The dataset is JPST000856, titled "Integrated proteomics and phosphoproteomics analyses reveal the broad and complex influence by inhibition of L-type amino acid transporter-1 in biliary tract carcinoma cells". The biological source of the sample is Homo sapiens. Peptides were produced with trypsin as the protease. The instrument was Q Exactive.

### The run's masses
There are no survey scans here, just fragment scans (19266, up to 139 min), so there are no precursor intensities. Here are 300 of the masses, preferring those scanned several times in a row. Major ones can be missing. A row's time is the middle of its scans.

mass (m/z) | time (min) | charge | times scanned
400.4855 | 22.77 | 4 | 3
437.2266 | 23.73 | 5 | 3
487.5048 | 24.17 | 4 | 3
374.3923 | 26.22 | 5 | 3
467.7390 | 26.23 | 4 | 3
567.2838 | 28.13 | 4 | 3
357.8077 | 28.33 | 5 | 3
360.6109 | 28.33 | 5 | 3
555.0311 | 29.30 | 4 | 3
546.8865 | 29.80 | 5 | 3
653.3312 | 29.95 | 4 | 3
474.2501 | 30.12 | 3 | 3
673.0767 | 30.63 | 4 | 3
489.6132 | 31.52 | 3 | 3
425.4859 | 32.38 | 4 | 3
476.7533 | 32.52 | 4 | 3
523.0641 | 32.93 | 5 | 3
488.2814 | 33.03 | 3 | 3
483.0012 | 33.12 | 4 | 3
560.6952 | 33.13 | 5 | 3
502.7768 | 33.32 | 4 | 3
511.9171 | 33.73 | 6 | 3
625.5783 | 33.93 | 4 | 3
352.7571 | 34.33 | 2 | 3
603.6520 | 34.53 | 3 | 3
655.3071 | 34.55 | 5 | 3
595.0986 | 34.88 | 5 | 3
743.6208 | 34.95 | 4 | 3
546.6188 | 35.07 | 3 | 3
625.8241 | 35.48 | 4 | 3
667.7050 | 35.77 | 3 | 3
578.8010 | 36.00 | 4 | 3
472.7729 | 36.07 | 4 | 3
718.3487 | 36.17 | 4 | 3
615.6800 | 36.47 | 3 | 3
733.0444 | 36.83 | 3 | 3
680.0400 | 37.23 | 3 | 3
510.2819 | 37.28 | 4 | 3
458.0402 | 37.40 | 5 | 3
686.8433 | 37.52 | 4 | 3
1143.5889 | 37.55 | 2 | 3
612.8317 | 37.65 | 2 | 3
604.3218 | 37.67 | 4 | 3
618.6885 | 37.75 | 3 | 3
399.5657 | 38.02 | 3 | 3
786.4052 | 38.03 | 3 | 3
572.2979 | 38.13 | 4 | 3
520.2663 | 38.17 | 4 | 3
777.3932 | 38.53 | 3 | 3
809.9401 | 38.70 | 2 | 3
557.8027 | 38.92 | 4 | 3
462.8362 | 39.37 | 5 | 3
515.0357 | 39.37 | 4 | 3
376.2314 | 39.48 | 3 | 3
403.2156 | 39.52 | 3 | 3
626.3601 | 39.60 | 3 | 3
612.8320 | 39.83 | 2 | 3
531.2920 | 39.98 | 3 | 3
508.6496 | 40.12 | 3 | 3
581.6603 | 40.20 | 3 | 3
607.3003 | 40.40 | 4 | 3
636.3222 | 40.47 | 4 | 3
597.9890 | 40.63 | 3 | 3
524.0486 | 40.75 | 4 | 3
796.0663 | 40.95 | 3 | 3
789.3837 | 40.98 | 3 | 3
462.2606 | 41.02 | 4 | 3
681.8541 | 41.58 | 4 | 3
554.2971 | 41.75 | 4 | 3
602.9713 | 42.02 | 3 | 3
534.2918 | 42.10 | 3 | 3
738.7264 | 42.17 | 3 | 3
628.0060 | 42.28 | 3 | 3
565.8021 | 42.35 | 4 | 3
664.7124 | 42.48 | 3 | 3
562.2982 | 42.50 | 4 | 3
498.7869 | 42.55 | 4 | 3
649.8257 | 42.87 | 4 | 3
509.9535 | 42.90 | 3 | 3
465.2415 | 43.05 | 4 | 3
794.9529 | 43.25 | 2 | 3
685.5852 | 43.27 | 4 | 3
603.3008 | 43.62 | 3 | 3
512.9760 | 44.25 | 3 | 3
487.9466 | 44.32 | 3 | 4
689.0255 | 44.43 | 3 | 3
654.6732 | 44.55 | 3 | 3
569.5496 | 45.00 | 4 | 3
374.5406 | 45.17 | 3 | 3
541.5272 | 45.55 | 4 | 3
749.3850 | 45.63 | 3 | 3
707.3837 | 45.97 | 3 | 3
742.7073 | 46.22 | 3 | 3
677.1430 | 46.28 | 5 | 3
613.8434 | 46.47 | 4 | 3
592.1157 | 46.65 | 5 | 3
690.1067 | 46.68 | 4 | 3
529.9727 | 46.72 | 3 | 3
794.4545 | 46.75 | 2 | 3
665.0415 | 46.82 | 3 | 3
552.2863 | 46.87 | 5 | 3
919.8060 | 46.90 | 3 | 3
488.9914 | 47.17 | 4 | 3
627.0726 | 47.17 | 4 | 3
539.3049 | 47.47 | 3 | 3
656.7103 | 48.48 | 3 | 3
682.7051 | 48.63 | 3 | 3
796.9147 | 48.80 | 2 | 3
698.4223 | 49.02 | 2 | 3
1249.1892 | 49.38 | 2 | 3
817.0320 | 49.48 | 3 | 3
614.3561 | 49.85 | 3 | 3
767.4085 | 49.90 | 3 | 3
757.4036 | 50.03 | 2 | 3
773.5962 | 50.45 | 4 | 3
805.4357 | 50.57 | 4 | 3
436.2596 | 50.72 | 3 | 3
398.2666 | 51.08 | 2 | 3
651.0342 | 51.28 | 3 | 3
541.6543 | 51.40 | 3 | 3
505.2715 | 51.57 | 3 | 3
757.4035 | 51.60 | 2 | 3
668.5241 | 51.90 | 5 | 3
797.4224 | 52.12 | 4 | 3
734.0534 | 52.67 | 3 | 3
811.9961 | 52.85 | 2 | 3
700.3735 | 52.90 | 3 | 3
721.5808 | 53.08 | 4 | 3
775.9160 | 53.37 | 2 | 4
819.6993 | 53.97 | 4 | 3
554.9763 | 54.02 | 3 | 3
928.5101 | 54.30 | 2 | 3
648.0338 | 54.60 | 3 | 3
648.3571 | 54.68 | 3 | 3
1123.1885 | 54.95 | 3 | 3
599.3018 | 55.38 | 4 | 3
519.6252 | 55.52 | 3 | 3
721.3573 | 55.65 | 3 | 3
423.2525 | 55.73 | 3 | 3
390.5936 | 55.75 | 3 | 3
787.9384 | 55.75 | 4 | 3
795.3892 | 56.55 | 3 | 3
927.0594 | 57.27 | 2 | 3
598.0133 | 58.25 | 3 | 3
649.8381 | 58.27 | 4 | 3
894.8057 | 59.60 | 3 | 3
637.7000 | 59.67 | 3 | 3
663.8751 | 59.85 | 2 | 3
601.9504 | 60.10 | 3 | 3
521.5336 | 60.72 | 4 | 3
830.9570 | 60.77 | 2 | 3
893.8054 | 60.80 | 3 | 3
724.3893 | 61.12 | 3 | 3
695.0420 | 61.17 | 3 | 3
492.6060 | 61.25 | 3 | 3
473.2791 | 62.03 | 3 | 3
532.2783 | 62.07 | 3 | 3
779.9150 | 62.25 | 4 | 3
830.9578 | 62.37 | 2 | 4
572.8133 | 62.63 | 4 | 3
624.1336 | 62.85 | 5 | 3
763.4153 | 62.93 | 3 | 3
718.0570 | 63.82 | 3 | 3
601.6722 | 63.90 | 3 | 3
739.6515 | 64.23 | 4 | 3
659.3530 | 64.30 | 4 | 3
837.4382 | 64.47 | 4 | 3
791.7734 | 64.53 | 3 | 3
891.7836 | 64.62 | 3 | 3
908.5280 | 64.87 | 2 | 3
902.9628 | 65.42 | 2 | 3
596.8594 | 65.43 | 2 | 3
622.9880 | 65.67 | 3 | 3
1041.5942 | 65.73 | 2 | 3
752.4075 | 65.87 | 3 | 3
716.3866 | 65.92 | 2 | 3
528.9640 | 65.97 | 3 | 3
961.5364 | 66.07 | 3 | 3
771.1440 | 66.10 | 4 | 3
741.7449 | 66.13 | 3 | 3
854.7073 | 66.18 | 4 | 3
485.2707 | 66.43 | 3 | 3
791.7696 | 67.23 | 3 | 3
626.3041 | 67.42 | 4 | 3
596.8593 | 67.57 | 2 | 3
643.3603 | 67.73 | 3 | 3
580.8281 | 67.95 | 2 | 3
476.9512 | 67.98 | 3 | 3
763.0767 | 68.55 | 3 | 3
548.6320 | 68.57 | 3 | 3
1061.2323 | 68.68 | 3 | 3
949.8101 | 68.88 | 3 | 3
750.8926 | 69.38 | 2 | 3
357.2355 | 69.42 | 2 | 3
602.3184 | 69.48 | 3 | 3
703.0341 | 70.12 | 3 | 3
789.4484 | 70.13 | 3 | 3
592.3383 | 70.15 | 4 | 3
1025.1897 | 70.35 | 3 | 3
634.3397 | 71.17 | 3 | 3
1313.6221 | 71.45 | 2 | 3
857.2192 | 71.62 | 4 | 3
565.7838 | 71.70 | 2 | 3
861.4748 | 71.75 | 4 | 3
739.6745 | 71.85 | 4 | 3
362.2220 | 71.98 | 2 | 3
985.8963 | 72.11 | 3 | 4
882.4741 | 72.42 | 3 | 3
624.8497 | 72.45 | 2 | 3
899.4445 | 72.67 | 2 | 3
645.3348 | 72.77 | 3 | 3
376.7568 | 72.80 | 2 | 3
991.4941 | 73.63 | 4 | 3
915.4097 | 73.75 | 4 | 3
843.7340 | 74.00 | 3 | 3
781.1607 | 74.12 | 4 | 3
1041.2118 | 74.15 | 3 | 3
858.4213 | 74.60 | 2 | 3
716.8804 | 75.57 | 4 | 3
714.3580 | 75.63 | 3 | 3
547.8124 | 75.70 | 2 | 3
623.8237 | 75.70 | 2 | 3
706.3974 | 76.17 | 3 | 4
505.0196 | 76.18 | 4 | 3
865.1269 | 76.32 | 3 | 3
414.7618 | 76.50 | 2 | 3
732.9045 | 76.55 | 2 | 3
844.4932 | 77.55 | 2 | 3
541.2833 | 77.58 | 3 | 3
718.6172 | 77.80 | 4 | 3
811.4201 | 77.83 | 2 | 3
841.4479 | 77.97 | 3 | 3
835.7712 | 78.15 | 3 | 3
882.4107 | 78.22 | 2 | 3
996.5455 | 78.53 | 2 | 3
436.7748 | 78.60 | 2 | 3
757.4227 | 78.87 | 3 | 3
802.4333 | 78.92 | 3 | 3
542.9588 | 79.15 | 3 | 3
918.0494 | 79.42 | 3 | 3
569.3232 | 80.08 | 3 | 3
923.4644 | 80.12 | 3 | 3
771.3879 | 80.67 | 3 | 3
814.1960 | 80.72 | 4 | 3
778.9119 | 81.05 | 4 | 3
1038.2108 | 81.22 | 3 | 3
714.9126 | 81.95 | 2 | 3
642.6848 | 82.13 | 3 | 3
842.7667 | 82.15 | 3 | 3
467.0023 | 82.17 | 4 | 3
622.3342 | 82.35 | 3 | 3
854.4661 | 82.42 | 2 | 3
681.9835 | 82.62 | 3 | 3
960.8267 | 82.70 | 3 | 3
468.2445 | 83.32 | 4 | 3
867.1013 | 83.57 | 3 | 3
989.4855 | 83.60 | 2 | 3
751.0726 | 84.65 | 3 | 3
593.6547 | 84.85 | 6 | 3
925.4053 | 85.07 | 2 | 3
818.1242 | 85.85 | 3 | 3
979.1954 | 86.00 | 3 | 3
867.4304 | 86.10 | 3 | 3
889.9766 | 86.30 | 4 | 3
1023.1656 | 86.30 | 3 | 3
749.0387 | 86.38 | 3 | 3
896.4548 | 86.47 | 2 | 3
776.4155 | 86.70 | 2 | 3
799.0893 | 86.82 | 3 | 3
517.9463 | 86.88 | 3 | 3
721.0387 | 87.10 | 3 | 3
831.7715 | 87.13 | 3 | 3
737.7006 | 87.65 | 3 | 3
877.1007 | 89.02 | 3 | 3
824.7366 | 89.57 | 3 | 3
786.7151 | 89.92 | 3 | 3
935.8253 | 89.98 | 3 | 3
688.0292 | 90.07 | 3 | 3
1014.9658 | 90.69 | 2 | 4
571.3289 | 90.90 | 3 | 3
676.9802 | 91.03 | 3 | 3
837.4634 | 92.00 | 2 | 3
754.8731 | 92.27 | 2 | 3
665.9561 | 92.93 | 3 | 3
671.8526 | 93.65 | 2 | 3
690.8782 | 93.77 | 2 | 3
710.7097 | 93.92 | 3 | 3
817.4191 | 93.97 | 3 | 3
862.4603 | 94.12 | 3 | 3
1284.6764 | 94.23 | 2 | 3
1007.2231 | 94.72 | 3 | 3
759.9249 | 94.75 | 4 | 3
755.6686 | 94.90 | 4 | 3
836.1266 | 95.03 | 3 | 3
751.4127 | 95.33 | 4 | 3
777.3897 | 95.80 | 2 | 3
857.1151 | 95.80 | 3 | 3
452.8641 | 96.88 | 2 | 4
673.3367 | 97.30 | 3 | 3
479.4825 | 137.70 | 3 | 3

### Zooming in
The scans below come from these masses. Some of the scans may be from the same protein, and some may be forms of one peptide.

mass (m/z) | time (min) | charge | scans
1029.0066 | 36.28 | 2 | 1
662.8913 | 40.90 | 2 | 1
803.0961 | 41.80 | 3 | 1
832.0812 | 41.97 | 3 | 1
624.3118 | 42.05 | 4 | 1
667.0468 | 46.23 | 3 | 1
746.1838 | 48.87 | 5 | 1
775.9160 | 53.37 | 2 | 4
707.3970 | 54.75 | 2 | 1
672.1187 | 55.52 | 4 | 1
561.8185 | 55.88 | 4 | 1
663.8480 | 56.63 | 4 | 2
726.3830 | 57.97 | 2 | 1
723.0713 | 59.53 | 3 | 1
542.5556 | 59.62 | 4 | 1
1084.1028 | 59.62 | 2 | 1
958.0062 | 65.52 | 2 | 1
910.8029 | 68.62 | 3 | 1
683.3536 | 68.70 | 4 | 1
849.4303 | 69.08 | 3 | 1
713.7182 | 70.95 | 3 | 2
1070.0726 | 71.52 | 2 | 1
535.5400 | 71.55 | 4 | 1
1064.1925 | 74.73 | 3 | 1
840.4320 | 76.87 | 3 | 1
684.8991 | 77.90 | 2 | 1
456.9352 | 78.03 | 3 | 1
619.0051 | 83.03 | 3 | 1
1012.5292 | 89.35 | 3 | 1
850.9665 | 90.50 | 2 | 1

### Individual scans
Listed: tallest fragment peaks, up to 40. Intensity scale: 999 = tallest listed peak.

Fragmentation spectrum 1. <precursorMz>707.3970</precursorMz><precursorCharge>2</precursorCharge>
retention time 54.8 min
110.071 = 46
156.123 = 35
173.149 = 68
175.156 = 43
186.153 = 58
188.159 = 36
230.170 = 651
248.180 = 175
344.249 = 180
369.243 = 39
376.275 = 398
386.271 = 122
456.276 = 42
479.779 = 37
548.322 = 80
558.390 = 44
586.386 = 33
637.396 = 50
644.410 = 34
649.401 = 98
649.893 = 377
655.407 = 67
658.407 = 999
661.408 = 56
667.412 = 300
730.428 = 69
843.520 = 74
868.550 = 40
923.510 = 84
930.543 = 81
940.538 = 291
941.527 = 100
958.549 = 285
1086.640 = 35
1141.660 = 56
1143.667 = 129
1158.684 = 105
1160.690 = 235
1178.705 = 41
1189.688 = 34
Suggested sequence: [TMT6plex]-RSLS[Phospho]LGDK[TMT6plex]
Estimated confidence: near certain, 99%
From: Synergin gamma (SYNRG, Q9UMZ2)
Peak annotations: 230.17 (intact tag), 376.28 (y1), 386.27 (b1), 456.28 (b2-17), 548.32 (y3), 558.39 (a3), 586.39 (b3), 655.41 (b4-98), 658.41 (prec-98^2), 661.41 (y4), 730.43 (y5-98), 930.54 (y7-98), 940.54 (b7-98)

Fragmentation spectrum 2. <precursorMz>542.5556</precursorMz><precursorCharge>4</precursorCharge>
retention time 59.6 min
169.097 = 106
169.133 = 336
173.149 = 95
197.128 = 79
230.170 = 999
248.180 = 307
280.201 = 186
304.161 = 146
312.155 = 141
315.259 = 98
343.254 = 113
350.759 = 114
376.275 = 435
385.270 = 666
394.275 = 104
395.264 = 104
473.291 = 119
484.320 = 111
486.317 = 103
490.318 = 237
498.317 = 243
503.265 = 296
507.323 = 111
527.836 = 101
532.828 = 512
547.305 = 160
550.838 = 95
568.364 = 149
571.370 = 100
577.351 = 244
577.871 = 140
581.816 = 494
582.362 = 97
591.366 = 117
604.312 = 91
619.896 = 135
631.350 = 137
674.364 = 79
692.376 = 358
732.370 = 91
Suggested sequence: [TMT6plex]-IK[TMT6plex]S[Phospho]PESVPVDSNK[TMT6plex]
Estimated confidence: near certain, 98%
From: ATPase family AAA domain-containing protein 5 (ATAD5, Q96QE3)
Peak annotations: 169.13 (internal VP-28), 197.13 (internal VP), 230.17 (intact tag), 312.16 (internal PVD), 315.26 (a1), 343.25 (b1), 350.76 (b2^2), 376.28 (y1), 385.27 (b3-98^2), 473.29 (y2-17), 490.32 (y2), 498.32 (b5-98^2), 547.31 (b5^2), 577.35 (y3), 581.82 (b6-18^2), 591.37 (b7-98^2), 631.35 (b7-18^2), 674.36 (y4-18), 692.38 (y4)

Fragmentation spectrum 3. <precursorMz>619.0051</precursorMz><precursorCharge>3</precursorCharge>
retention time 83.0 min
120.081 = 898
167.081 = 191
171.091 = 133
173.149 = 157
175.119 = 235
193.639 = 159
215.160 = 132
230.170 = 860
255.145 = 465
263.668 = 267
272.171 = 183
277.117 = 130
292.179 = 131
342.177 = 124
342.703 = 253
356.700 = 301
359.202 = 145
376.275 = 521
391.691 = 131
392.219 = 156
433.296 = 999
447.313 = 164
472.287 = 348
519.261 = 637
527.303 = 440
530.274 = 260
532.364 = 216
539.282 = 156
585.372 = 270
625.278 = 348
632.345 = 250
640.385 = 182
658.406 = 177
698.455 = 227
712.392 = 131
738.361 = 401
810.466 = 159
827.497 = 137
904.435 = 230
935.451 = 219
Suggested sequence: [TMT6plex]-S[Phospho]LDLPSIGGSSVGK[TMT6plex]
Estimated confidence: very likely, 90%
From: Synergin gamma (SYNRG, Q9UMZ2)
Peak annotations: 230.17 (intact tag), 376.28 (y1), 433.30 (y2), 527.30 (b3-98), 532.36 (y3), 625.28 (b3), 640.39 (b4-98), 738.36 (b4), 904.44 (b6-18)

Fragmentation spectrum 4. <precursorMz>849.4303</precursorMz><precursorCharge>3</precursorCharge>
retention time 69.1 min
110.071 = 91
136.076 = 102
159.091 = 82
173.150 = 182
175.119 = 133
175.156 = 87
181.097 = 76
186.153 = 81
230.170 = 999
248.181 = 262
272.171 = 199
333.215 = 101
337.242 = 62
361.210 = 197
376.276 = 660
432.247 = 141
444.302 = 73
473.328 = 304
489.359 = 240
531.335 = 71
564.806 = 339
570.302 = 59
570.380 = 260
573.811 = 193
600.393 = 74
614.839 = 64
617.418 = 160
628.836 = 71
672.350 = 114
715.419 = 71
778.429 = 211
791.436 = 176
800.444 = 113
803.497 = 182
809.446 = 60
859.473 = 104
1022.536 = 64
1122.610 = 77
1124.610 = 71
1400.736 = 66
Suggested sequence: [TMT6plex]-NK[TMT6plex]S[Phospho]NEDQSMGNWQIK[TMT6plex]
Estimated confidence: very likely, 85%
Close rivals: [TMT6plex]-NK[TMT6plex]SNEDQS[Phospho]MGNWQIK[TMT6plex] - long shot, 15%
Too few site-determining ions to place the modification firmly.
From: Prelamin-A/C (LMNA, P02545)
Peak annotations for the first candidate: 159.09 (imm W), 230.17 (intact tag), 376.28 (y1), 489.36 (y2), 564.81 (b6-98^2), 600.39 (y3-17), 617.42 (y3), 628.84 (b7-98^2), 672.35 (b8-98^2), 803.50 (y4)

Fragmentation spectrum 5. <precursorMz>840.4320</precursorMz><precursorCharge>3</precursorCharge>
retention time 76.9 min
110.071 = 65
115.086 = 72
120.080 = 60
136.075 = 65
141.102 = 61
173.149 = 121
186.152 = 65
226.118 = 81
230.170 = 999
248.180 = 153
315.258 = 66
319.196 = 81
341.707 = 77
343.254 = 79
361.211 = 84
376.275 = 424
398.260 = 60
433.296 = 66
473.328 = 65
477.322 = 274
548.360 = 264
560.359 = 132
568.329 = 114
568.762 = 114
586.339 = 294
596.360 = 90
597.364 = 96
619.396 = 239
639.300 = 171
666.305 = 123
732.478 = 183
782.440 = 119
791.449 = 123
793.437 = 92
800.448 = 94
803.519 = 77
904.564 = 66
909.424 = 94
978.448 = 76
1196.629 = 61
Suggested sequence: [TMT6plex]-SVST[Phospho]PQSTGSAATMTALAATK[TMT6plex]
Estimated confidence: toss-up, 50%
Close rivals: [TMT6plex]-S[Phospho]VSTPQSTGSAATMTALAATK[TMT6plex] - long shot, 20%; [TMT6plex]-SVS[Phospho]TPQSTGSAATMTALAATK[TMT6plex] - long shot, 15%
Too few site-determining ions to place the modification firmly.
From: Synergin gamma (SYNRG, Q9UMZ2)
Peak annotations for the first candidate: 230.17 (intact tag), 376.28 (y1), 398.26 (b2-18), 477.32 (y2), 548.36 (y3), 586.34 (b4-98), 619.40 (y4), 666.31 (b4-18), 732.48 (y5), 803.52 (y6), 904.56 (y7), 909.42 (b6), 978.45 (b7-18)

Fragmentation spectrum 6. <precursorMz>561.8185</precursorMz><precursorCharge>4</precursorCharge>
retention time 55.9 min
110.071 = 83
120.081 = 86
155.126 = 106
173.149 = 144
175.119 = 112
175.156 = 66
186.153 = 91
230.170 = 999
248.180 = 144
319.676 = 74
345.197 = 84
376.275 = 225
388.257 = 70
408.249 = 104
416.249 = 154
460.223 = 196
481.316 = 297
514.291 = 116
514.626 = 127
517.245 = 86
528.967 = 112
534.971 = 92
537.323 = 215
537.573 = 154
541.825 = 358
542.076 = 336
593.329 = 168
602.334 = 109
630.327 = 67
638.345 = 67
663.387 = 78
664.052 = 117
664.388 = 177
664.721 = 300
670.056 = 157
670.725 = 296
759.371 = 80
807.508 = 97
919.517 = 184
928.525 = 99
Suggested sequence: [TMT6plex]-DDGLEK[TMT6plex]S[Phospho]PMK[TMT6plex]K[TMT6plex]
Estimated confidence: near certain, 99%
From: Chromodomain-helicase-DNA-binding protein 2 (CHD2, O14647)
Peak annotations: 230.17 (intact tag), 345.20 (b1), 376.28 (y1), 460.22 (b2), 481.32 (y4^2), 517.25 (b3), 537.32 (prec-98^4), 537.57 (prec-98^4+i), 593.33 (b7-98^2), 602.33 (a4), 630.33 (b4), 759.37 (b5)

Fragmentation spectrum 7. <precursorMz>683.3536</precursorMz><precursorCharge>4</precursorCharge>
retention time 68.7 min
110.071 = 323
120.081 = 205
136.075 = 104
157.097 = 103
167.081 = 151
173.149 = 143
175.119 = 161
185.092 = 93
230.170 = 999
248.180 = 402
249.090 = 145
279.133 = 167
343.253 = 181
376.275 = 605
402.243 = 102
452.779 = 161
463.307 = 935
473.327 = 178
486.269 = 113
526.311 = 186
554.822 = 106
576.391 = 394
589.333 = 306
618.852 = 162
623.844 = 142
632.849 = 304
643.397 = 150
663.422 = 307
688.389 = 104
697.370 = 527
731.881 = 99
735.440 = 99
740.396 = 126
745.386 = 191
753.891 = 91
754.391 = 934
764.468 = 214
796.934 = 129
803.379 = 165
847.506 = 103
Suggested sequence: [TMT6plex]-K[TMT6plex]ETSFGS[Phospho]SENITM[Oxidation]TSLSK[TMT6plex]
Estimated confidence: very likely, 85%
Close rivals: [TMT6plex]-K[TMT6plex]ETSFGSS[Phospho]ENITM[Oxidation]TSLSK[TMT6plex] - long shot, 15%
Too few site-determining ions to place the modification firmly.
From: Synergin gamma (SYNRG, Q9UMZ2)
Peak annotations for the first candidate: 120.08 (imm F), 230.17 (intact tag), 249.09 (internal TM[Oxidation]), 376.28 (y1), 452.78 (b4^2), 463.31 (y2), 526.31 (b5^2), 554.82 (b6^2), 576.39 (y3), 589.33 (b7-98^2), 632.85 (b8-98^2), 663.42 (y4), 697.37 (b9-98^2), 754.39 (b10-98^2), 764.47 (y5), 803.38 (b10^2), 847.51 (y6-64)

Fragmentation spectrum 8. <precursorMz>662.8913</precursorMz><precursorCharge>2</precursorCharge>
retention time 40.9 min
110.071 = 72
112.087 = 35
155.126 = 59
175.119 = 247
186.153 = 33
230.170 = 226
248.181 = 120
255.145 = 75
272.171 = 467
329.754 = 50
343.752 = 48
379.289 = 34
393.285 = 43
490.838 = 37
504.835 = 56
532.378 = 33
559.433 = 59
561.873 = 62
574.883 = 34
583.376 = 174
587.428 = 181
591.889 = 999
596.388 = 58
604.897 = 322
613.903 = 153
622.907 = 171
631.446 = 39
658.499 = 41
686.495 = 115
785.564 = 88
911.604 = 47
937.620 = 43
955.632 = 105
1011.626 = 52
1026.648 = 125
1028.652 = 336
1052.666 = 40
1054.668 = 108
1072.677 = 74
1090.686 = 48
Suggested sequence: [TMT6plex]-K[TMT6plex]VVTS[Phospho]PR
Estimated confidence: very likely, 95%
From: ATPase family AAA domain-containing protein 5 (ATAD5, Q96QE3)
Peak annotations: 112.09 (imm R-17), 175.12 (y1), 230.17 (intact tag), 255.15 (y2-17), 272.17 (y2), 559.43 (a1), 587.43 (b1), 613.90 (prec-98^2), 658.50 (a2), 686.50 (b2), 785.56 (b3), 955.63 (b5-98)

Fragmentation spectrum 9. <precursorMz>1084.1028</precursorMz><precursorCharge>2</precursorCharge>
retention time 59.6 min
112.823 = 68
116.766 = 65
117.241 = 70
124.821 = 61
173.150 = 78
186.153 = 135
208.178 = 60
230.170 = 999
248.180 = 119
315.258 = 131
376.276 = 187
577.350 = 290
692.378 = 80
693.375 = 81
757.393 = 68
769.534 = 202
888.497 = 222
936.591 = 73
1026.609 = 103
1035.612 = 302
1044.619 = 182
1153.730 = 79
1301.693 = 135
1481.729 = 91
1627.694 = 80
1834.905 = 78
Same neutral mass as scan 2, at another charge and at about the same time. The peaks in common include that scan's y1, y3 and y4.
Suggested sequence: [TMT6plex]-IK[TMT6plex]S[Phospho]PESVPVDSNK[TMT6plex]
Estimated confidence: likely, 80%
Close rivals: [TMT6plex]-IK[TMT6plex]SPES[Phospho]VPVDSNK[TMT6plex] - long shot, 10%
Too few site-determining ions to place the modification firmly.
From: ATPase family AAA domain-containing protein 5 (ATAD5, Q96QE3)
Peak annotations for the first candidate: 230.17 (intact tag), 315.26 (a1), 376.28 (y1), 577.35 (y3), 692.38 (y4), 769.53 (b3-98), 888.50 (y6)

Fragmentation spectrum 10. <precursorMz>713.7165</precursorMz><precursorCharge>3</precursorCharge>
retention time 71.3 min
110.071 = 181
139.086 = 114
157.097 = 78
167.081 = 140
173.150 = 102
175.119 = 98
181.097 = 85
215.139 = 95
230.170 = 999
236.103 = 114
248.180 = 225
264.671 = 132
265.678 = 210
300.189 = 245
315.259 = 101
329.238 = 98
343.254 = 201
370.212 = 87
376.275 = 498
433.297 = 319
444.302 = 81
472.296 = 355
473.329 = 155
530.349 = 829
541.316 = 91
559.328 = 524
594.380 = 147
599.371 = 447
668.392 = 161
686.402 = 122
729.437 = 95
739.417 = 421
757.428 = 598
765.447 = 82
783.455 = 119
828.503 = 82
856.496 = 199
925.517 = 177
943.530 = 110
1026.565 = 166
Suggested sequence: [TMT6plex]-LESPTVSTLTPSS[Phospho]PGK[TMT6plex]
Estimated confidence: very likely, 95%
From: Pyrroline-5-carboxylate reductase 2 (PYCR2, Q96C36)
Peak annotations: 215.14 (internal TL), 230.17 (intact tag), 265.68 (y3^2), 300.19 (y4-98^2), 315.26 (a1), 343.25 (b1), 376.28 (y1), 433.30 (y2), 444.30 (a2), 472.30 (b2), 530.35 (y3), 541.32 (b3-18), 559.33 (b3), 599.37 (y4-98), 686.40 (y5-98), 729.44 (a5), 739.42 (b5-18), 757.43 (b5), 783.46 (y6-98), 828.50 (a6), 856.50 (b6), 925.52 (b7-18), 943.53 (b7), 1026.57 (b8-18)

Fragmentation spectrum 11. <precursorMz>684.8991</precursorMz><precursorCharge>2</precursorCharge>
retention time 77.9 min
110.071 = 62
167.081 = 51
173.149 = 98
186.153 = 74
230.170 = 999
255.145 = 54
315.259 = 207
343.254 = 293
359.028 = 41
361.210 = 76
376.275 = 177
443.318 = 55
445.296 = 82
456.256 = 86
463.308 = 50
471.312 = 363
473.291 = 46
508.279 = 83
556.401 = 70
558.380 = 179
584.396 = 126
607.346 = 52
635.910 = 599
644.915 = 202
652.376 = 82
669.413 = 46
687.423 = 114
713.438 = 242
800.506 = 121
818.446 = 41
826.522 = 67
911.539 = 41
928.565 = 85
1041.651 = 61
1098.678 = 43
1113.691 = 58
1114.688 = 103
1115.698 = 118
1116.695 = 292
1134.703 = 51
Suggested sequence: [TMT6plex]-LQLELS[Phospho]K[TMT6plex]
Estimated confidence: near certain, 99%
From: Prelamin-A/C (LMNA, P02545) (or a close relative)
Peak annotations: 230.17 (intact tag), 315.26 (a1), 343.25 (b1), 376.28 (y1), 443.32 (a2), 445.30 (y2-98), 471.31 (b2), 556.40 (a3), 558.38 (y3-98), 584.40 (b3), 635.91 (prec-98^2), 687.42 (y4-98), 713.44 (b4), 800.51 (y5-98), 826.52 (b5), 928.57 (y6-98)

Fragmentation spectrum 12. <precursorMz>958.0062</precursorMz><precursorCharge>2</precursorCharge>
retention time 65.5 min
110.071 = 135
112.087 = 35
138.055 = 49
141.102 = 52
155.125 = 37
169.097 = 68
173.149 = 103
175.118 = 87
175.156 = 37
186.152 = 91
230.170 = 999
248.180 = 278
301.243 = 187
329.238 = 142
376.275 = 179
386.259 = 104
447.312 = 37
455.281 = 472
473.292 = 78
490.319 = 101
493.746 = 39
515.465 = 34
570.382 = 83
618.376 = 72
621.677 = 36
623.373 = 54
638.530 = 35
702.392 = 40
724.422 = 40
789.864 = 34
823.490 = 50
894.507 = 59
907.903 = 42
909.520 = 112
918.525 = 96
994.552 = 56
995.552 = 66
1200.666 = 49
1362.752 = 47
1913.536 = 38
Suggested sequence: [TMT6plex]-VGS[Phospho]PATVTFQQNK[TMT6plex]
Estimated confidence: near certain, 99%
From: Nucleosome-remodeling factor subunit BPTF (BPTF, Q12830)
Peak annotations: 230.17 (intact tag), 301.24 (a1), 329.24 (b1), 376.28 (y1), 386.26 (b2), 455.28 (b3-98), 473.29 (y2-17), 490.32 (y2), 618.38 (y3), 623.37 (b5-98), 724.42 (b6-98), 823.49 (b7-98), 994.55 (y6), 995.55 (y6+i), 1362.75 (y10)

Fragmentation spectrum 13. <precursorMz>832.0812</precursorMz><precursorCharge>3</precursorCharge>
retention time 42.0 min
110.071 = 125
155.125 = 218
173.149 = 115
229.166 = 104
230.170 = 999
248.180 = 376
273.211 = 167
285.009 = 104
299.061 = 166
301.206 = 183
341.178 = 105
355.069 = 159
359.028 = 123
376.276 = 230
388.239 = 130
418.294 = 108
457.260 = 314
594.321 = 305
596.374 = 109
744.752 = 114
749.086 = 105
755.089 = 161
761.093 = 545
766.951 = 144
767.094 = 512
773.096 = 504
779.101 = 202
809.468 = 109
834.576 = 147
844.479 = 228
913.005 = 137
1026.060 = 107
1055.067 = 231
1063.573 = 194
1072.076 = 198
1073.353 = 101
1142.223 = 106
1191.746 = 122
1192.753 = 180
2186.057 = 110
Suggested sequence: [TMT6plex]-ASS[Phospho]HSS[Phospho]QTQGGGSVTK[TMT6plex]K[TMT6plex]
Estimated confidence: toss-up, 45%
Close rivals: [TMT6plex]-ASS[Phospho]HSSQT[Phospho]QGGGSVTK[TMT6plex]K[TMT6plex] - long shot, 25%; [TMT6plex]-ASSHS[Phospho]S[Phospho]QTQGGGSVTK[TMT6plex]K[TMT6plex] - long shot, 15%; [TMT6plex]-ASSHS[Phospho]SQT[Phospho]QGGGSVTK[TMT6plex]K[TMT6plex] - long shot, 10%
Too few site-determining ions to place the modification firmly.
From: Prelamin-A/C (LMNA, P02545)
Peak annotations for the first candidate: 110.07 (imm H), 230.17 (intact tag), 273.21 (a1), 301.21 (b1), 341.18 (b5-98^2), 376.28 (y1), 388.24 (b2), 457.26 (b3-98), 594.32 (b4-98), 596.37 (y8^2), 809.47 (y12-98^2), 834.58 (y3), 1191.75 (y8), 1192.75 (y8+i)

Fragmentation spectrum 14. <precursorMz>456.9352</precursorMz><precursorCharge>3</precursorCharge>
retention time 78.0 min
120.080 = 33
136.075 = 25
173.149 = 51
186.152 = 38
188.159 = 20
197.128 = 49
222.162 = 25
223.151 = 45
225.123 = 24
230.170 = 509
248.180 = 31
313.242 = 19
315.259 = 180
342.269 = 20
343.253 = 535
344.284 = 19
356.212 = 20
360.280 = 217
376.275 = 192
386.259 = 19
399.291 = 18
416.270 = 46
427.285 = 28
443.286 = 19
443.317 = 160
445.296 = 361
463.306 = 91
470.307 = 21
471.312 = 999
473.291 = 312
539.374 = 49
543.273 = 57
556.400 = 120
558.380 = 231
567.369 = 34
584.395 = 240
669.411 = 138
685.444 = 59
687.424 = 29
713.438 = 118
The same neutral mass as scan 11, at another charge and at about the same time. Shared peaks include scan 11's b1, b2, b3, b4 and y1.
Suggested sequence: [TMT6plex]-LQLELS[Phospho]K[TMT6plex]
Estimated confidence: near certain, 99%
From: Prelamin-A/C (LMNA, P02545) (or a close relative)
Peak annotations: 223.15 (y2-98^2), 230.17 (intact tag), 315.26 (a1), 343.25 (b1), 376.28 (y1), 443.32 (a2), 445.30 (y2-98), 471.31 (b2), 543.27 (y2), 556.40 (a3), 558.38 (y3-98), 567.37 (b3-17), 584.40 (b3), 685.44 (a4), 687.42 (y4-98), 713.44 (b4)

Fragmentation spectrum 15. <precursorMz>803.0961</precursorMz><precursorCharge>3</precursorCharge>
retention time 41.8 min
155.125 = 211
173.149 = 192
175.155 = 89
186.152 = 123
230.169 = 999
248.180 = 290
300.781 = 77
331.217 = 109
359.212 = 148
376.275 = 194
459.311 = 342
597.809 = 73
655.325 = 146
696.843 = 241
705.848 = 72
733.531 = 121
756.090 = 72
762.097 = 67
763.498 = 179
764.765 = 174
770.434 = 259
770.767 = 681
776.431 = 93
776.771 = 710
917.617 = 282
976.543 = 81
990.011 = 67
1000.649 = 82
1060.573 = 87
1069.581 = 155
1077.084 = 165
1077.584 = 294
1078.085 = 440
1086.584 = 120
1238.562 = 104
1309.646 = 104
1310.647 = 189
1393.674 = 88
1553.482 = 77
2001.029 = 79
Suggested sequence: [TMT6plex]-ESSSC[Carbamidomethyl]GK[TMT6plex]DT[Phospho]PSK[TMT6plex]K[TMT6plex]
Estimated confidence: near certain, 99%
From: mRNA cap guanine-N(7) methyltransferase (RNMT, O43148)
Peak annotations: 230.17 (intact tag), 331.22 (a1), 359.21 (b1), 376.28 (y1), 459.31 (y4^2), 597.81 (b7^2), 655.33 (b8^2), 696.84 (b9-98^2), 733.53 (y2), 770.43 (prec-98^3), 770.77 (prec-98^3+i), 917.62 (y4), 1000.65 (y5-98), 1309.65 (b8)

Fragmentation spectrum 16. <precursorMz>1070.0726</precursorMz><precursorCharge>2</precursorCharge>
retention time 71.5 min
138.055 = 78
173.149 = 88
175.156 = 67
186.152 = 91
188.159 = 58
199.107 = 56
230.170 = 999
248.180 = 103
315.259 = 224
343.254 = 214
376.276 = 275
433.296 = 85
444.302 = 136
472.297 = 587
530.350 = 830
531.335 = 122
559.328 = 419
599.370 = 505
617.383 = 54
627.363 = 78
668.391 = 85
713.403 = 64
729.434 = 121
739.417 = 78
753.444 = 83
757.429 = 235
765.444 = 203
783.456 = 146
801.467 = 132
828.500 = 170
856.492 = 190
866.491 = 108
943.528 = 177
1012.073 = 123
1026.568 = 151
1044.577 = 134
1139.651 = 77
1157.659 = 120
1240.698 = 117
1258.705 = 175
The same neutral mass as scan 10, at another charge and at about the same time. A modification may sit on another residue here, which would move the fragments between the two sites. Shared peaks include that scan's b2, b3, b5, b6, b7, y1, y2 and y3.
Suggested sequence: [TMT6plex]-LESPTVSTLT[Phospho]PSSPGK[TMT6plex]
Estimated confidence: toss-up, 50%
Close rivals: [TMT6plex]-LESPTVSTLTPS[Phospho]SPGK[TMT6plex] - long shot, 30%; [TMT6plex]-LESPTVSTLTPSS[Phospho]PGK[TMT6plex] - long shot, 15%
Too few site-determining ions to place the modification firmly.
From: Pyrroline-5-carboxylate reductase 2 (PYCR2, Q96C36)
Peak annotations for the first candidate: 199.11 (internal PT), 230.17 (intact tag), 315.26 (a1), 343.25 (b1), 376.28 (y1), 433.30 (y2), 444.30 (a2), 472.30 (b2), 530.35 (y3), 531.34 (a3), 559.33 (b3), 599.37 (y4-18), 617.38 (y4), 729.43 (a5), 739.42 (b5-18), 757.43 (b5), 783.46 (y6-18), 801.47 (y6), 828.50 (a6), 856.49 (b6), 943.53 (b7), 1026.57 (b8-18), 1044.58 (b8), 1139.65 (b9-18), 1157.66 (b9), 1240.70 (b10-98)

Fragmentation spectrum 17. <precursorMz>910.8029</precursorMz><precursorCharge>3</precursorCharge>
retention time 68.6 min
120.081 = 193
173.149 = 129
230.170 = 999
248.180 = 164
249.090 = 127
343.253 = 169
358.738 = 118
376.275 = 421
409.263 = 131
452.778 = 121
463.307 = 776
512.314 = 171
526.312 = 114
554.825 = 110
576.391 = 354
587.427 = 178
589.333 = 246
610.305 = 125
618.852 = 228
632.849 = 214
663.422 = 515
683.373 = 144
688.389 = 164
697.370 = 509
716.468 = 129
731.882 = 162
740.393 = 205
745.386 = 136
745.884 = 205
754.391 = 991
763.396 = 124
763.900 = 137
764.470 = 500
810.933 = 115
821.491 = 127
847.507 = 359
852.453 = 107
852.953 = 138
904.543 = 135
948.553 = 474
The same neutral mass as scan 7, in a different charge state and at about the same time. Recurring here: scan 7's b4^2, b5^2, b6^2, y1, y2, y3, y4 and y5.
Suggested sequence: [TMT6plex]-K[TMT6plex]ETSFGS[Phospho]SENITM[Oxidation]TSLSK[TMT6plex]
Estimated confidence: very likely, 85%
Close rivals: [TMT6plex]-K[TMT6plex]ETSFGSS[Phospho]ENITM[Oxidation]TSLSK[TMT6plex] - long shot, 15%
Too few site-determining ions to place the modification firmly.
From: Synergin gamma (SYNRG, Q9UMZ2)
Peak annotations for the first candidate: 120.08 (imm F), 230.17 (intact tag), 249.09 (internal TM[Oxidation]), 358.74 (b2^2), 376.28 (y1), 409.26 (b3^2), 452.78 (b4^2), 463.31 (y2), 526.31 (b5^2), 554.83 (b6^2), 576.39 (y3), 587.43 (b1), 589.33 (b7-98^2), 632.85 (b8-98^2), 663.42 (y4), 697.37 (b9-98^2), 716.47 (b2), 754.39 (b10-98^2), 764.47 (y5), 810.93 (b11-98^2), 847.51 (y6-64), 904.54 (b4), 948.55 (y7-64)

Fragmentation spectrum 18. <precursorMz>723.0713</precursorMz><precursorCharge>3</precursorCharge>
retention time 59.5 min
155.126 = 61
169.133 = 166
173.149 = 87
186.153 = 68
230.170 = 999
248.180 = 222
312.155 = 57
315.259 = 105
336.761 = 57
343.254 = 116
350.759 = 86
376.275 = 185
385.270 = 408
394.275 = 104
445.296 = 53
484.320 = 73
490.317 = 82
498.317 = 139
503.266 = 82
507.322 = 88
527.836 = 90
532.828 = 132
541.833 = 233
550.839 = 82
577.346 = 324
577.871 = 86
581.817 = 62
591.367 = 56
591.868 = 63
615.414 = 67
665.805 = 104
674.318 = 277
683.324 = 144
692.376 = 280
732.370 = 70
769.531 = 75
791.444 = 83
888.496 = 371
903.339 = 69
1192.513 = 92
The same neutral mass as scan 2, at another charge and at about the same time. Shared peaks include that scan's b1, b2^2, y1, y2, y3 and y4.
Suggested sequence: [TMT6plex]-IK[TMT6plex]S[Phospho]PESVPVDSNK[TMT6plex]
Estimated confidence: very likely, 95%
From: ATPase family AAA domain-containing protein 5 (ATAD5, Q96QE3)
Peak annotations: 230.17 (intact tag), 312.16 (internal PVD), 315.26 (a1), 343.25 (b1), 350.76 (b2^2), 376.28 (y1), 385.27 (b3-98^2), 490.32 (y2), 498.32 (b5-98^2), 541.83 (b6-98^2), 577.35 (y3), 581.82 (b6-18^2), 591.37 (b7-98^2), 591.87 (b7-98^2+i), 692.38 (y4), 769.53 (b3-98), 791.44 (y5), 888.50 (y6)

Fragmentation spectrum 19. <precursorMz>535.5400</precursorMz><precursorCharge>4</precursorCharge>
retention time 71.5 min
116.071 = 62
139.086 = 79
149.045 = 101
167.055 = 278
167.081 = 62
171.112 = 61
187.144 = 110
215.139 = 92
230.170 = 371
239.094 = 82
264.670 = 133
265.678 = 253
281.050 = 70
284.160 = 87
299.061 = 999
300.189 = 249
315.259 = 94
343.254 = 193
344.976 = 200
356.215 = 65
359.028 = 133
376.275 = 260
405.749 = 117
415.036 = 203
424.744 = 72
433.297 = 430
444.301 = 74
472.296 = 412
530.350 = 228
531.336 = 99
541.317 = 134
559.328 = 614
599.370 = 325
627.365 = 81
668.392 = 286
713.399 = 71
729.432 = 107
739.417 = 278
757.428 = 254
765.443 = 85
Same neutral mass as scan 10, in a different charge state and at about the same time. The peaks in common include scan 10's b1, b2, b3, b5, y1, y2, y3 and y3^2.
Suggested sequence: [TMT6plex]-LESPTVSTLTPSS[Phospho]PGK[TMT6plex]
Estimated confidence: very likely, 90%
From: Pyrroline-5-carboxylate reductase 2 (PYCR2, Q96C36)
Peak annotations: 187.14 (internal TL-28), 215.14 (internal TL), 230.17 (intact tag), 265.68 (y3^2), 300.19 (y4-98^2), 315.26 (a1), 343.25 (b1), 376.28 (y1), 433.30 (y2), 444.30 (a2), 472.30 (b2), 530.35 (y3), 531.34 (a3), 541.32 (b3-18), 559.33 (b3), 599.37 (y4-98), 729.43 (a5), 739.42 (b5-18), 757.43 (b5)

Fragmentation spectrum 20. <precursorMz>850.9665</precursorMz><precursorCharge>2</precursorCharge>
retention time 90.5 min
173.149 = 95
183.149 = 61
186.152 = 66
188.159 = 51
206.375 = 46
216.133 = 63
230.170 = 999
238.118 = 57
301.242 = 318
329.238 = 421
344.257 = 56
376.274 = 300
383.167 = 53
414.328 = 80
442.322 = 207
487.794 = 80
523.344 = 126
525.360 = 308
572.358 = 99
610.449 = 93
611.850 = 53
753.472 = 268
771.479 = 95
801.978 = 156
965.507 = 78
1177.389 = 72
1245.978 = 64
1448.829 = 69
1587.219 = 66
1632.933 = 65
Suggested sequence: [TMT6plex]-VLT[Phospho]IDPTEFK[TMT6plex]
Estimated confidence: near certain, 98%
From: Coatomer subunit alpha (COPA, P53621)
Peak annotations: 230.17 (intact tag), 301.24 (a1), 329.24 (b1), 376.27 (y1), 414.33 (a2), 442.32 (b2), 523.34 (y2), 525.36 (b3-98), 753.47 (b5-98), 801.98 (prec-98^2), 965.51 (y6)

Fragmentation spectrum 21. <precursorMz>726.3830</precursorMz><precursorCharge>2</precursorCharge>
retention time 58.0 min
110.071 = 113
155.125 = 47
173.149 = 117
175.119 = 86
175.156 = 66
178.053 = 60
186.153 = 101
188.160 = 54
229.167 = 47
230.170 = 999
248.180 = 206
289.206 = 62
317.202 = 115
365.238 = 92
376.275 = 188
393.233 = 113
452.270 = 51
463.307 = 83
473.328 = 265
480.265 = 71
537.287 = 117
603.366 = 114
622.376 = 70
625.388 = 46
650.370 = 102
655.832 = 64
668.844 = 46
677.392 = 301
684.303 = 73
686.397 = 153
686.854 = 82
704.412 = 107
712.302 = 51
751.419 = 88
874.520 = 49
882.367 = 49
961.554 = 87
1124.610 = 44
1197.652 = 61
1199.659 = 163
Suggested sequence: [TMT6plex]-YSGLTAS[Phospho]SK[TMT6plex]
Estimated confidence: very likely, 95%
From: Uncharacterized protein KIAA1143 (KIAA1143, Q96AT1)
Peak annotations: 230.17 (intact tag), 365.24 (a1), 376.28 (y1), 393.23 (b1), 452.27 (a2), 463.31 (y2), 480.27 (b2), 537.29 (b3), 603.37 (y4-98), 622.38 (a4), 650.37 (b4), 677.39 (prec-98^2), 704.41 (y5-98), 751.42 (b5), 874.52 (y7-98), 961.55 (y8-98)

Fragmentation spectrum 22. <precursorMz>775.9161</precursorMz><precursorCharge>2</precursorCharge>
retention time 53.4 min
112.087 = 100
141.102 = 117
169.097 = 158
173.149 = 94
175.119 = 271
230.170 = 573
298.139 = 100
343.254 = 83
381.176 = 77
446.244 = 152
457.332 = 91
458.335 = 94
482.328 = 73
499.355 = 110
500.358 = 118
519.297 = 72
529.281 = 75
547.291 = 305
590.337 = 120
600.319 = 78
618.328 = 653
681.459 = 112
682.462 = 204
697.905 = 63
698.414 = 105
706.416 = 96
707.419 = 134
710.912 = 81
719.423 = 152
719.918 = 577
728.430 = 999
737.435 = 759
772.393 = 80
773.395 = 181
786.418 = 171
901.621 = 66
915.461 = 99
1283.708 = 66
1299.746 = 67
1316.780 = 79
Suggested sequence: [TMT6plex]-LRLS[Phospho]PSPTSQR
Estimated confidence: very likely, 85%
From: Prelamin-A/C (LMNA, P02545)
Peak annotations: 112.09 (imm R-17), 175.12 (y1), 230.17 (intact tag), 343.25 (b1), 482.33 (b2-17), 499.36 (b2), 681.46 (b4-98), 772.39 (y7)

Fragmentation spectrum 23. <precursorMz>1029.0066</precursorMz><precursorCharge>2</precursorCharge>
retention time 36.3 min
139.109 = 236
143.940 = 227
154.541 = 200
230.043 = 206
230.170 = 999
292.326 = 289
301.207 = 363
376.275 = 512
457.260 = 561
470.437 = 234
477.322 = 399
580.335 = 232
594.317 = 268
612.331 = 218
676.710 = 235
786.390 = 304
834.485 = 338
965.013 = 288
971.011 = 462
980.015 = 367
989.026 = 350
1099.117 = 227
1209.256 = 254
Suggested sequence: [TMT6plex]-ASSHSSQT[Phospho]QGGGSVTK[TMT6plex]
Estimated confidence: toss-up, 60%
Close rivals: [TMT6plex]-ASSHSS[Phospho]QTQGGGSVTK[TMT6plex] - long shot, 15%; [TMT6plex]-ASSHS[Phospho]SQTQGGGSVTK[TMT6plex] - long shot, 5%
Too few site-determining ions to place the modification firmly.
From: Prelamin-A/C (LMNA, P02545)
Peak annotations for the first candidate: 230.17 (intact tag), 301.21 (b1), 376.28 (y1), 457.26 (b3-18), 477.32 (y2), 594.32 (b4-18), 612.33 (b4), 786.39 (b6), 834.49 (y7), 980.02 (prec-98^2)

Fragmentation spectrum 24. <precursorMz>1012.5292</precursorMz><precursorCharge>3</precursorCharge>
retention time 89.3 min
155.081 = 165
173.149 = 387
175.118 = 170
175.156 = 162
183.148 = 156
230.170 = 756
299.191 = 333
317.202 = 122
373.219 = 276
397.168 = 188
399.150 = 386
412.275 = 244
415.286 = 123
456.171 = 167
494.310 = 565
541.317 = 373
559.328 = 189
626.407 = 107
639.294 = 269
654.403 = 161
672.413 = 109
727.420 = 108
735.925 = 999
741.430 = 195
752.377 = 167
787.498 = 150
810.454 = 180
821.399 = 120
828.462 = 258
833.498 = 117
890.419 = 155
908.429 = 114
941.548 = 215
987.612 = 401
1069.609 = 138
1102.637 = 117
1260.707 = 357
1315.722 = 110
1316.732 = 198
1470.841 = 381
Suggested sequence: [TMT6plex]-S[Phospho]LELSSLAGPGEDPLSADSLGK[TMT6plex]PTR
Estimated confidence: near certain, 99%
From: Phosphatidylinositol-3,5-bisphosphate 3-phosphatase MTMR3 (MTMR3, Q13615)
Peak annotations: 155.08 (internal GP), 175.12 (y1), 230.17 (intact tag), 373.22 (y3), 397.17 (b1), 399.15 (internal PGED), 412.28 (b2-98), 415.29 (internal GK[TMT6plex]), 494.31 (y7^2), 541.32 (b3-98), 639.29 (b3), 654.40 (b4-98), 735.93 (y12^2), 741.43 (b5-98), 752.38 (b4), 787.50 (y5), 821.40 (b5-18), 828.46 (b6-98), 908.43 (b6-18), 941.55 (b7-98), 987.61 (y7), 1069.61 (b9-98), 1102.64 (y8), 1260.71 (y10), 1470.84 (y12)

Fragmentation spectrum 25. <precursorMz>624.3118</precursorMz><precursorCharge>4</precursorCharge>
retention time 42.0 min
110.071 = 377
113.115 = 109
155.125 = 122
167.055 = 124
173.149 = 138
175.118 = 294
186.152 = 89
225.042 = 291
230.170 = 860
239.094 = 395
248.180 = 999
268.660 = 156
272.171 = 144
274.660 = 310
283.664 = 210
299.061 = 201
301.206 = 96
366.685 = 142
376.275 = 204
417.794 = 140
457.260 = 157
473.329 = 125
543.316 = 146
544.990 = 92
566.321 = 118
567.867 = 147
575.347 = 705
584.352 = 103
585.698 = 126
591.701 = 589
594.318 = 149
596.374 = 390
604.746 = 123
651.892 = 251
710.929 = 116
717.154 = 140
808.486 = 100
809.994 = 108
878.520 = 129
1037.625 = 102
Suggested sequence: [TMT6plex]-ASS[Phospho]HS[Phospho]SQTQGGGSVTK[TMT6plex]K[TMT6plex]
Estimated confidence: long shot, 25%
Close rivals: [TMT6plex]-AS[Phospho]SHS[Phospho]SQTQGGGSVTK[TMT6plex]K[TMT6plex] - long shot, 25%; [TMT6plex]-ASS[Phospho]HSS[Phospho]QTQGGGSVTK[TMT6plex]K[TMT6plex] - long shot, 20%; [TMT6plex]-AS[Phospho]SHSS[Phospho]QTQGGGSVTK[TMT6plex]K[TMT6plex] - long shot, 20%
Too few site-determining ions to place the modification firmly.
From: Prelamin-A/C (LMNA, P02545)
Peak annotations for the first candidate: 110.07 (imm H), 230.17 (intact tag), 301.21 (b1), 376.28 (y1), 417.79 (y3^2), 457.26 (b3-98), 567.87 (y7^2), 594.32 (b4-98), 596.37 (y8^2), 651.89 (y9-17^2), 710.93 (y10^2)

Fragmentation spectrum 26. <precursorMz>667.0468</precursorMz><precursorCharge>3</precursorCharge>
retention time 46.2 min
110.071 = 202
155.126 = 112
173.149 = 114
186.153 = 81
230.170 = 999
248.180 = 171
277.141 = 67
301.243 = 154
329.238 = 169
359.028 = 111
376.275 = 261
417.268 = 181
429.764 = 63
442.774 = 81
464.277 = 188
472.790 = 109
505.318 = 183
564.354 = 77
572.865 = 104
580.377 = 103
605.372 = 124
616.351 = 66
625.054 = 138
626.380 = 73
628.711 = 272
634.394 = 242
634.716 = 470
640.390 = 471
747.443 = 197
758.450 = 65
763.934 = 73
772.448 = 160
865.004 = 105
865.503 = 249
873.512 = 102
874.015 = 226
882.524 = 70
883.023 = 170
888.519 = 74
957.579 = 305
Suggested sequence: [TMT6plex]-VHRPRS[Phospho]PILEEK[TMT6plex]
Estimated confidence: near certain, 99%
From: Nucleosome-remodeling factor subunit BPTF (BPTF, Q12830)
Peak annotations: 110.07 (imm H), 230.17 (intact tag), 301.24 (a1), 329.24 (b1), 376.28 (y1), 429.76 (b5-17^2), 472.79 (b6-98^2), 505.32 (y2), 605.37 (b3-17), 616.35 (y3-18), 747.44 (y4), 957.58 (y6)

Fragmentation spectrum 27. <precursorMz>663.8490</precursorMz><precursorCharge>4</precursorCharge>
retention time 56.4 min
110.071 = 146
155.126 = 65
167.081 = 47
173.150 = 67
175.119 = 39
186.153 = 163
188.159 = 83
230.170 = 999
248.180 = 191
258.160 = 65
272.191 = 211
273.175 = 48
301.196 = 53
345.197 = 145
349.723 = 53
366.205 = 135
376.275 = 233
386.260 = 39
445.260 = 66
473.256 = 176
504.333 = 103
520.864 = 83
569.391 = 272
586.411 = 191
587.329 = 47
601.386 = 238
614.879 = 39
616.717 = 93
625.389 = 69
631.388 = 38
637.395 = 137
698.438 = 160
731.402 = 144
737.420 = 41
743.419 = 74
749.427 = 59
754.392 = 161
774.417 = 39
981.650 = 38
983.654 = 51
Suggested sequence: no reliable match

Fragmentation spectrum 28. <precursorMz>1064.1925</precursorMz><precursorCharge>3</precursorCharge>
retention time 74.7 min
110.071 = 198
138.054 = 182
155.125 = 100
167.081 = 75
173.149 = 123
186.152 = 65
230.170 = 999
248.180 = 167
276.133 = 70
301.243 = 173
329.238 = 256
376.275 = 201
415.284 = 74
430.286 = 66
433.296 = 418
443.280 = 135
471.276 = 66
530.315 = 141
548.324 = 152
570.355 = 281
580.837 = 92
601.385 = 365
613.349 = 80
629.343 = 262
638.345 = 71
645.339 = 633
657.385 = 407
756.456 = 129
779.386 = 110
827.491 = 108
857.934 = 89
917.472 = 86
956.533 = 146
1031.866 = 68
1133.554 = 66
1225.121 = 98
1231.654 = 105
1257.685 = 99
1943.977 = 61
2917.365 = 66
Suggested sequence: [TMT6plex]-VNSN[Deamidated]GK[TMT6plex]ES[Phospho]PGSSEFFQEAVSHGK[TMT6plex]
Estimated confidence: very likely, 90%
From: Mesoderm induction early response protein 1 (MIER1, Q8N108)
Peak annotations: 110.07 (imm H), 230.17 (intact tag), 276.13 (internal FQ), 301.24 (a1), 329.24 (b1), 376.28 (y1), 415.28 (a2), 433.30 (y2), 443.28 (b2), 530.32 (b3), 570.36 (y3), 629.34 (b8-98^2), 645.34 (b4), 657.39 (y4), 756.46 (y5), 827.49 (y6), 857.93 (b13-98^2), 956.53 (y7), 1133.55 (b17-98^2), 1231.65 (y9), 1257.69 (b8-98)

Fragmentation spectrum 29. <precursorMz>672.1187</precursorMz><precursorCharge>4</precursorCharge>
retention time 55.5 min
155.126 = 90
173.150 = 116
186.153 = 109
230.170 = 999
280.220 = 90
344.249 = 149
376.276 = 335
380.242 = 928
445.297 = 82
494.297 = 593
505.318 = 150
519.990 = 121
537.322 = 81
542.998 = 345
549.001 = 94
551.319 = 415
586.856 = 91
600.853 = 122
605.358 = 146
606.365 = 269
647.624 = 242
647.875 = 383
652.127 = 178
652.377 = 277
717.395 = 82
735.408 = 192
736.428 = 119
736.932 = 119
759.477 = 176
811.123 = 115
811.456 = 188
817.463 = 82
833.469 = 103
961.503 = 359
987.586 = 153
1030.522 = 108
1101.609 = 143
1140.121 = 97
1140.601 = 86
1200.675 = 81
Suggested sequence: [TMT6plex]-K[TMT6plex]GDIDNVK[TMT6plex]S[Phospho]PEETEK[TMT6plex]
Estimated confidence: near certain, 99%
From: Nucleosome-remodeling factor subunit BPTF (BPTF, Q12830)
Peak annotations: 230.17 (intact tag), 376.28 (y1), 380.24 (b3^2), 494.30 (b5^2), 505.32 (y2), 519.99 (b8^3), 551.32 (b6^2), 600.85 (b7^2), 606.37 (y3), 647.62 (prec-98^4), 647.88 (prec-98^4+i), 717.40 (y4-18), 735.41 (y4), 759.48 (b3), 961.50 (y6), 987.59 (b5), 1030.52 (y7-98)

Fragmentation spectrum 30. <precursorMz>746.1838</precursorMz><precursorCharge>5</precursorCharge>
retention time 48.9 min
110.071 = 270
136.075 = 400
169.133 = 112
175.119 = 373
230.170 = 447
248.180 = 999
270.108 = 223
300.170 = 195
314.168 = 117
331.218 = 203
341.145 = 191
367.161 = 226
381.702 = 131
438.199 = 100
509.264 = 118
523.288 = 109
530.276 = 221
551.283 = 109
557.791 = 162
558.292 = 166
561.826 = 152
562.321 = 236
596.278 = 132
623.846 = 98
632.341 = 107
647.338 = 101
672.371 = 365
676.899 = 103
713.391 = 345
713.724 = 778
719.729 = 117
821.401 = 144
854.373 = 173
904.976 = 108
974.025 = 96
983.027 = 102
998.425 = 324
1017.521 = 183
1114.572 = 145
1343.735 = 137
Suggested sequence: unassigned

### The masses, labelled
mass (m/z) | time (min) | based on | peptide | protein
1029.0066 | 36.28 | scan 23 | [TMT6plex]-ASSHSSQT[Phospho]QGGGSVTK[TMT6plex] (site uncertain) | LMNA
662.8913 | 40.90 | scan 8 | [TMT6plex]-K[TMT6plex]VVTS[Phospho]PR | ATAD5
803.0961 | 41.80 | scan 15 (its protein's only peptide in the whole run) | [TMT6plex]-ESSSC[Carbamidomethyl]GK[TMT6plex]DT[Phospho]PSK[TMT6plex]K[TMT6plex] | RNMT (rests on one peptide)
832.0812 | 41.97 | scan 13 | [TMT6plex]-ASS[Phospho]HSS[Phospho]QTQGGGSVTK[TMT6plex]K[TMT6plex] (site uncertain) | LMNA
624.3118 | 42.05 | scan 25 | [TMT6plex]-ASS[Phospho]HS[Phospho]SQTQGGGSVTK[TMT6plex]K[TMT6plex] (site uncertain) | LMNA
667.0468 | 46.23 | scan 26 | [TMT6plex]-VHRPRS[Phospho]PILEEK[TMT6plex] | BPTF
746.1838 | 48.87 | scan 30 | unassigned | -
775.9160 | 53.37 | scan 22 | [TMT6plex]-LRLS[Phospho]PSPTSQR | LMNA
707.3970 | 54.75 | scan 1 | [TMT6plex]-RSLS[Phospho]LGDK[TMT6plex] | SYNRG
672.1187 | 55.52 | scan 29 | [TMT6plex]-K[TMT6plex]GDIDNVK[TMT6plex]S[Phospho]PEETEK[TMT6plex] | BPTF
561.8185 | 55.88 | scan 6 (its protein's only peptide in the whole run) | [TMT6plex]-DDGLEK[TMT6plex]S[Phospho]PMK[TMT6plex]K[TMT6plex] | CHD2 (rests on one peptide)
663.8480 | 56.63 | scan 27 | unassigned | -
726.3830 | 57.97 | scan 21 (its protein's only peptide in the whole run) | [TMT6plex]-YSGLTAS[Phospho]SK[TMT6plex] | KIAA1143 (rests on one peptide)
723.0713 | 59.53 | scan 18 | [TMT6plex]-IK[TMT6plex]S[Phospho]PESVPVDSNK[TMT6plex] | ATAD5
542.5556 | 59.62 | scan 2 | [TMT6plex]-IK[TMT6plex]S[Phospho]PESVPVDSNK[TMT6plex] | ATAD5
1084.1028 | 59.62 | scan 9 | [TMT6plex]-IK[TMT6plex]S[Phospho]PESVPVDSNK[TMT6plex] (site uncertain) | ATAD5
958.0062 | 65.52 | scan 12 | [TMT6plex]-VGS[Phospho]PATVTFQQNK[TMT6plex] | BPTF
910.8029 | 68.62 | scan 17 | [TMT6plex]-K[TMT6plex]ETSFGS[Phospho]SENITM[Oxidation]TSLSK[TMT6plex] (site uncertain) | SYNRG
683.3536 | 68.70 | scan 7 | [TMT6plex]-K[TMT6plex]ETSFGS[Phospho]SENITM[Oxidation]TSLSK[TMT6plex] (site uncertain) | SYNRG
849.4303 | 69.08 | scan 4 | [TMT6plex]-NK[TMT6plex]S[Phospho]NEDQSMGNWQIK[TMT6plex] (site uncertain) | LMNA
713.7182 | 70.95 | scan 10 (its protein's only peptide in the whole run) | [TMT6plex]-LESPTVSTLTPSS[Phospho]PGK[TMT6plex] | PYCR2 (rests on one peptide)
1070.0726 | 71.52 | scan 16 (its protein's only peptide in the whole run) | [TMT6plex]-LESPTVSTLT[Phospho]PSSPGK[TMT6plex] (site uncertain) | PYCR2 (rests on one peptide)
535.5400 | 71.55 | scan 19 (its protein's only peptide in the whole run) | [TMT6plex]-LESPTVSTLTPSS[Phospho]PGK[TMT6plex] | PYCR2 (rests on one peptide)
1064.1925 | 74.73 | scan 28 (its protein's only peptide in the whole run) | [TMT6plex]-VNSN[Deamidated]GK[TMT6plex]ES[Phospho]PGSSEFFQEAVSHGK[TMT6plex] | MIER1 (rests on one peptide)
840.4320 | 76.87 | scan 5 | [TMT6plex]-SVST[Phospho]PQSTGSAATMTALAATK[TMT6plex] (site uncertain) | SYNRG
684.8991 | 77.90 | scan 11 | [TMT6plex]-LQLELS[Phospho]K[TMT6plex] | LMNA (or a close relative)
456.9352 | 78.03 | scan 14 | [TMT6plex]-LQLELS[Phospho]K[TMT6plex] | LMNA (or a close relative)
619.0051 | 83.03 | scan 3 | [TMT6plex]-S[Phospho]LDLPSIGGSSVGK[TMT6plex] | SYNRG
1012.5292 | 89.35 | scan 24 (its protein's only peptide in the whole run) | [TMT6plex]-S[Phospho]LELSSLAGPGEDPLSADSLGK[TMT6plex]PTR | MTMR3 (rests on one peptide)
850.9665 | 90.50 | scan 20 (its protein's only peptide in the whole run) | [TMT6plex]-VLT[Phospho]IDPTEFK[TMT6plex] | COPA (rests on one peptide)

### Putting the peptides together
- Scans 1, 3, 5, 7 and 17: 4 peptides of Synergin gamma (SYNRG, Q9UMZ2). These scans cover residues 642-662, 812-825, 929-946 and 1072-1079 of its 1314 residues.
- Scans 2, 8, 9 and 18: 2 peptides of ATPase family AAA domain-containing protein 5 (ATAD5, Q96QE3). These scans cover residues 84-96 and 1210-1216 of its 1844 residues.
- Scans 4, 11, 13, 14, 22, 23 and 25: 5 peptides of Prelamin-A/C (LMNA, P02545). These scans cover residues 102-108, 387-397, 402-418 and 456-470 of its 664 residues. 1 of the peptides could also come from a close relative.
- Scans 12, 26 and 29: 3 peptides of Nucleosome-remodeling factor subunit BPTF (BPTF, Q12830). These scans cover residues 211-222, 564-578 and 2096-2108 of its 3046 residues.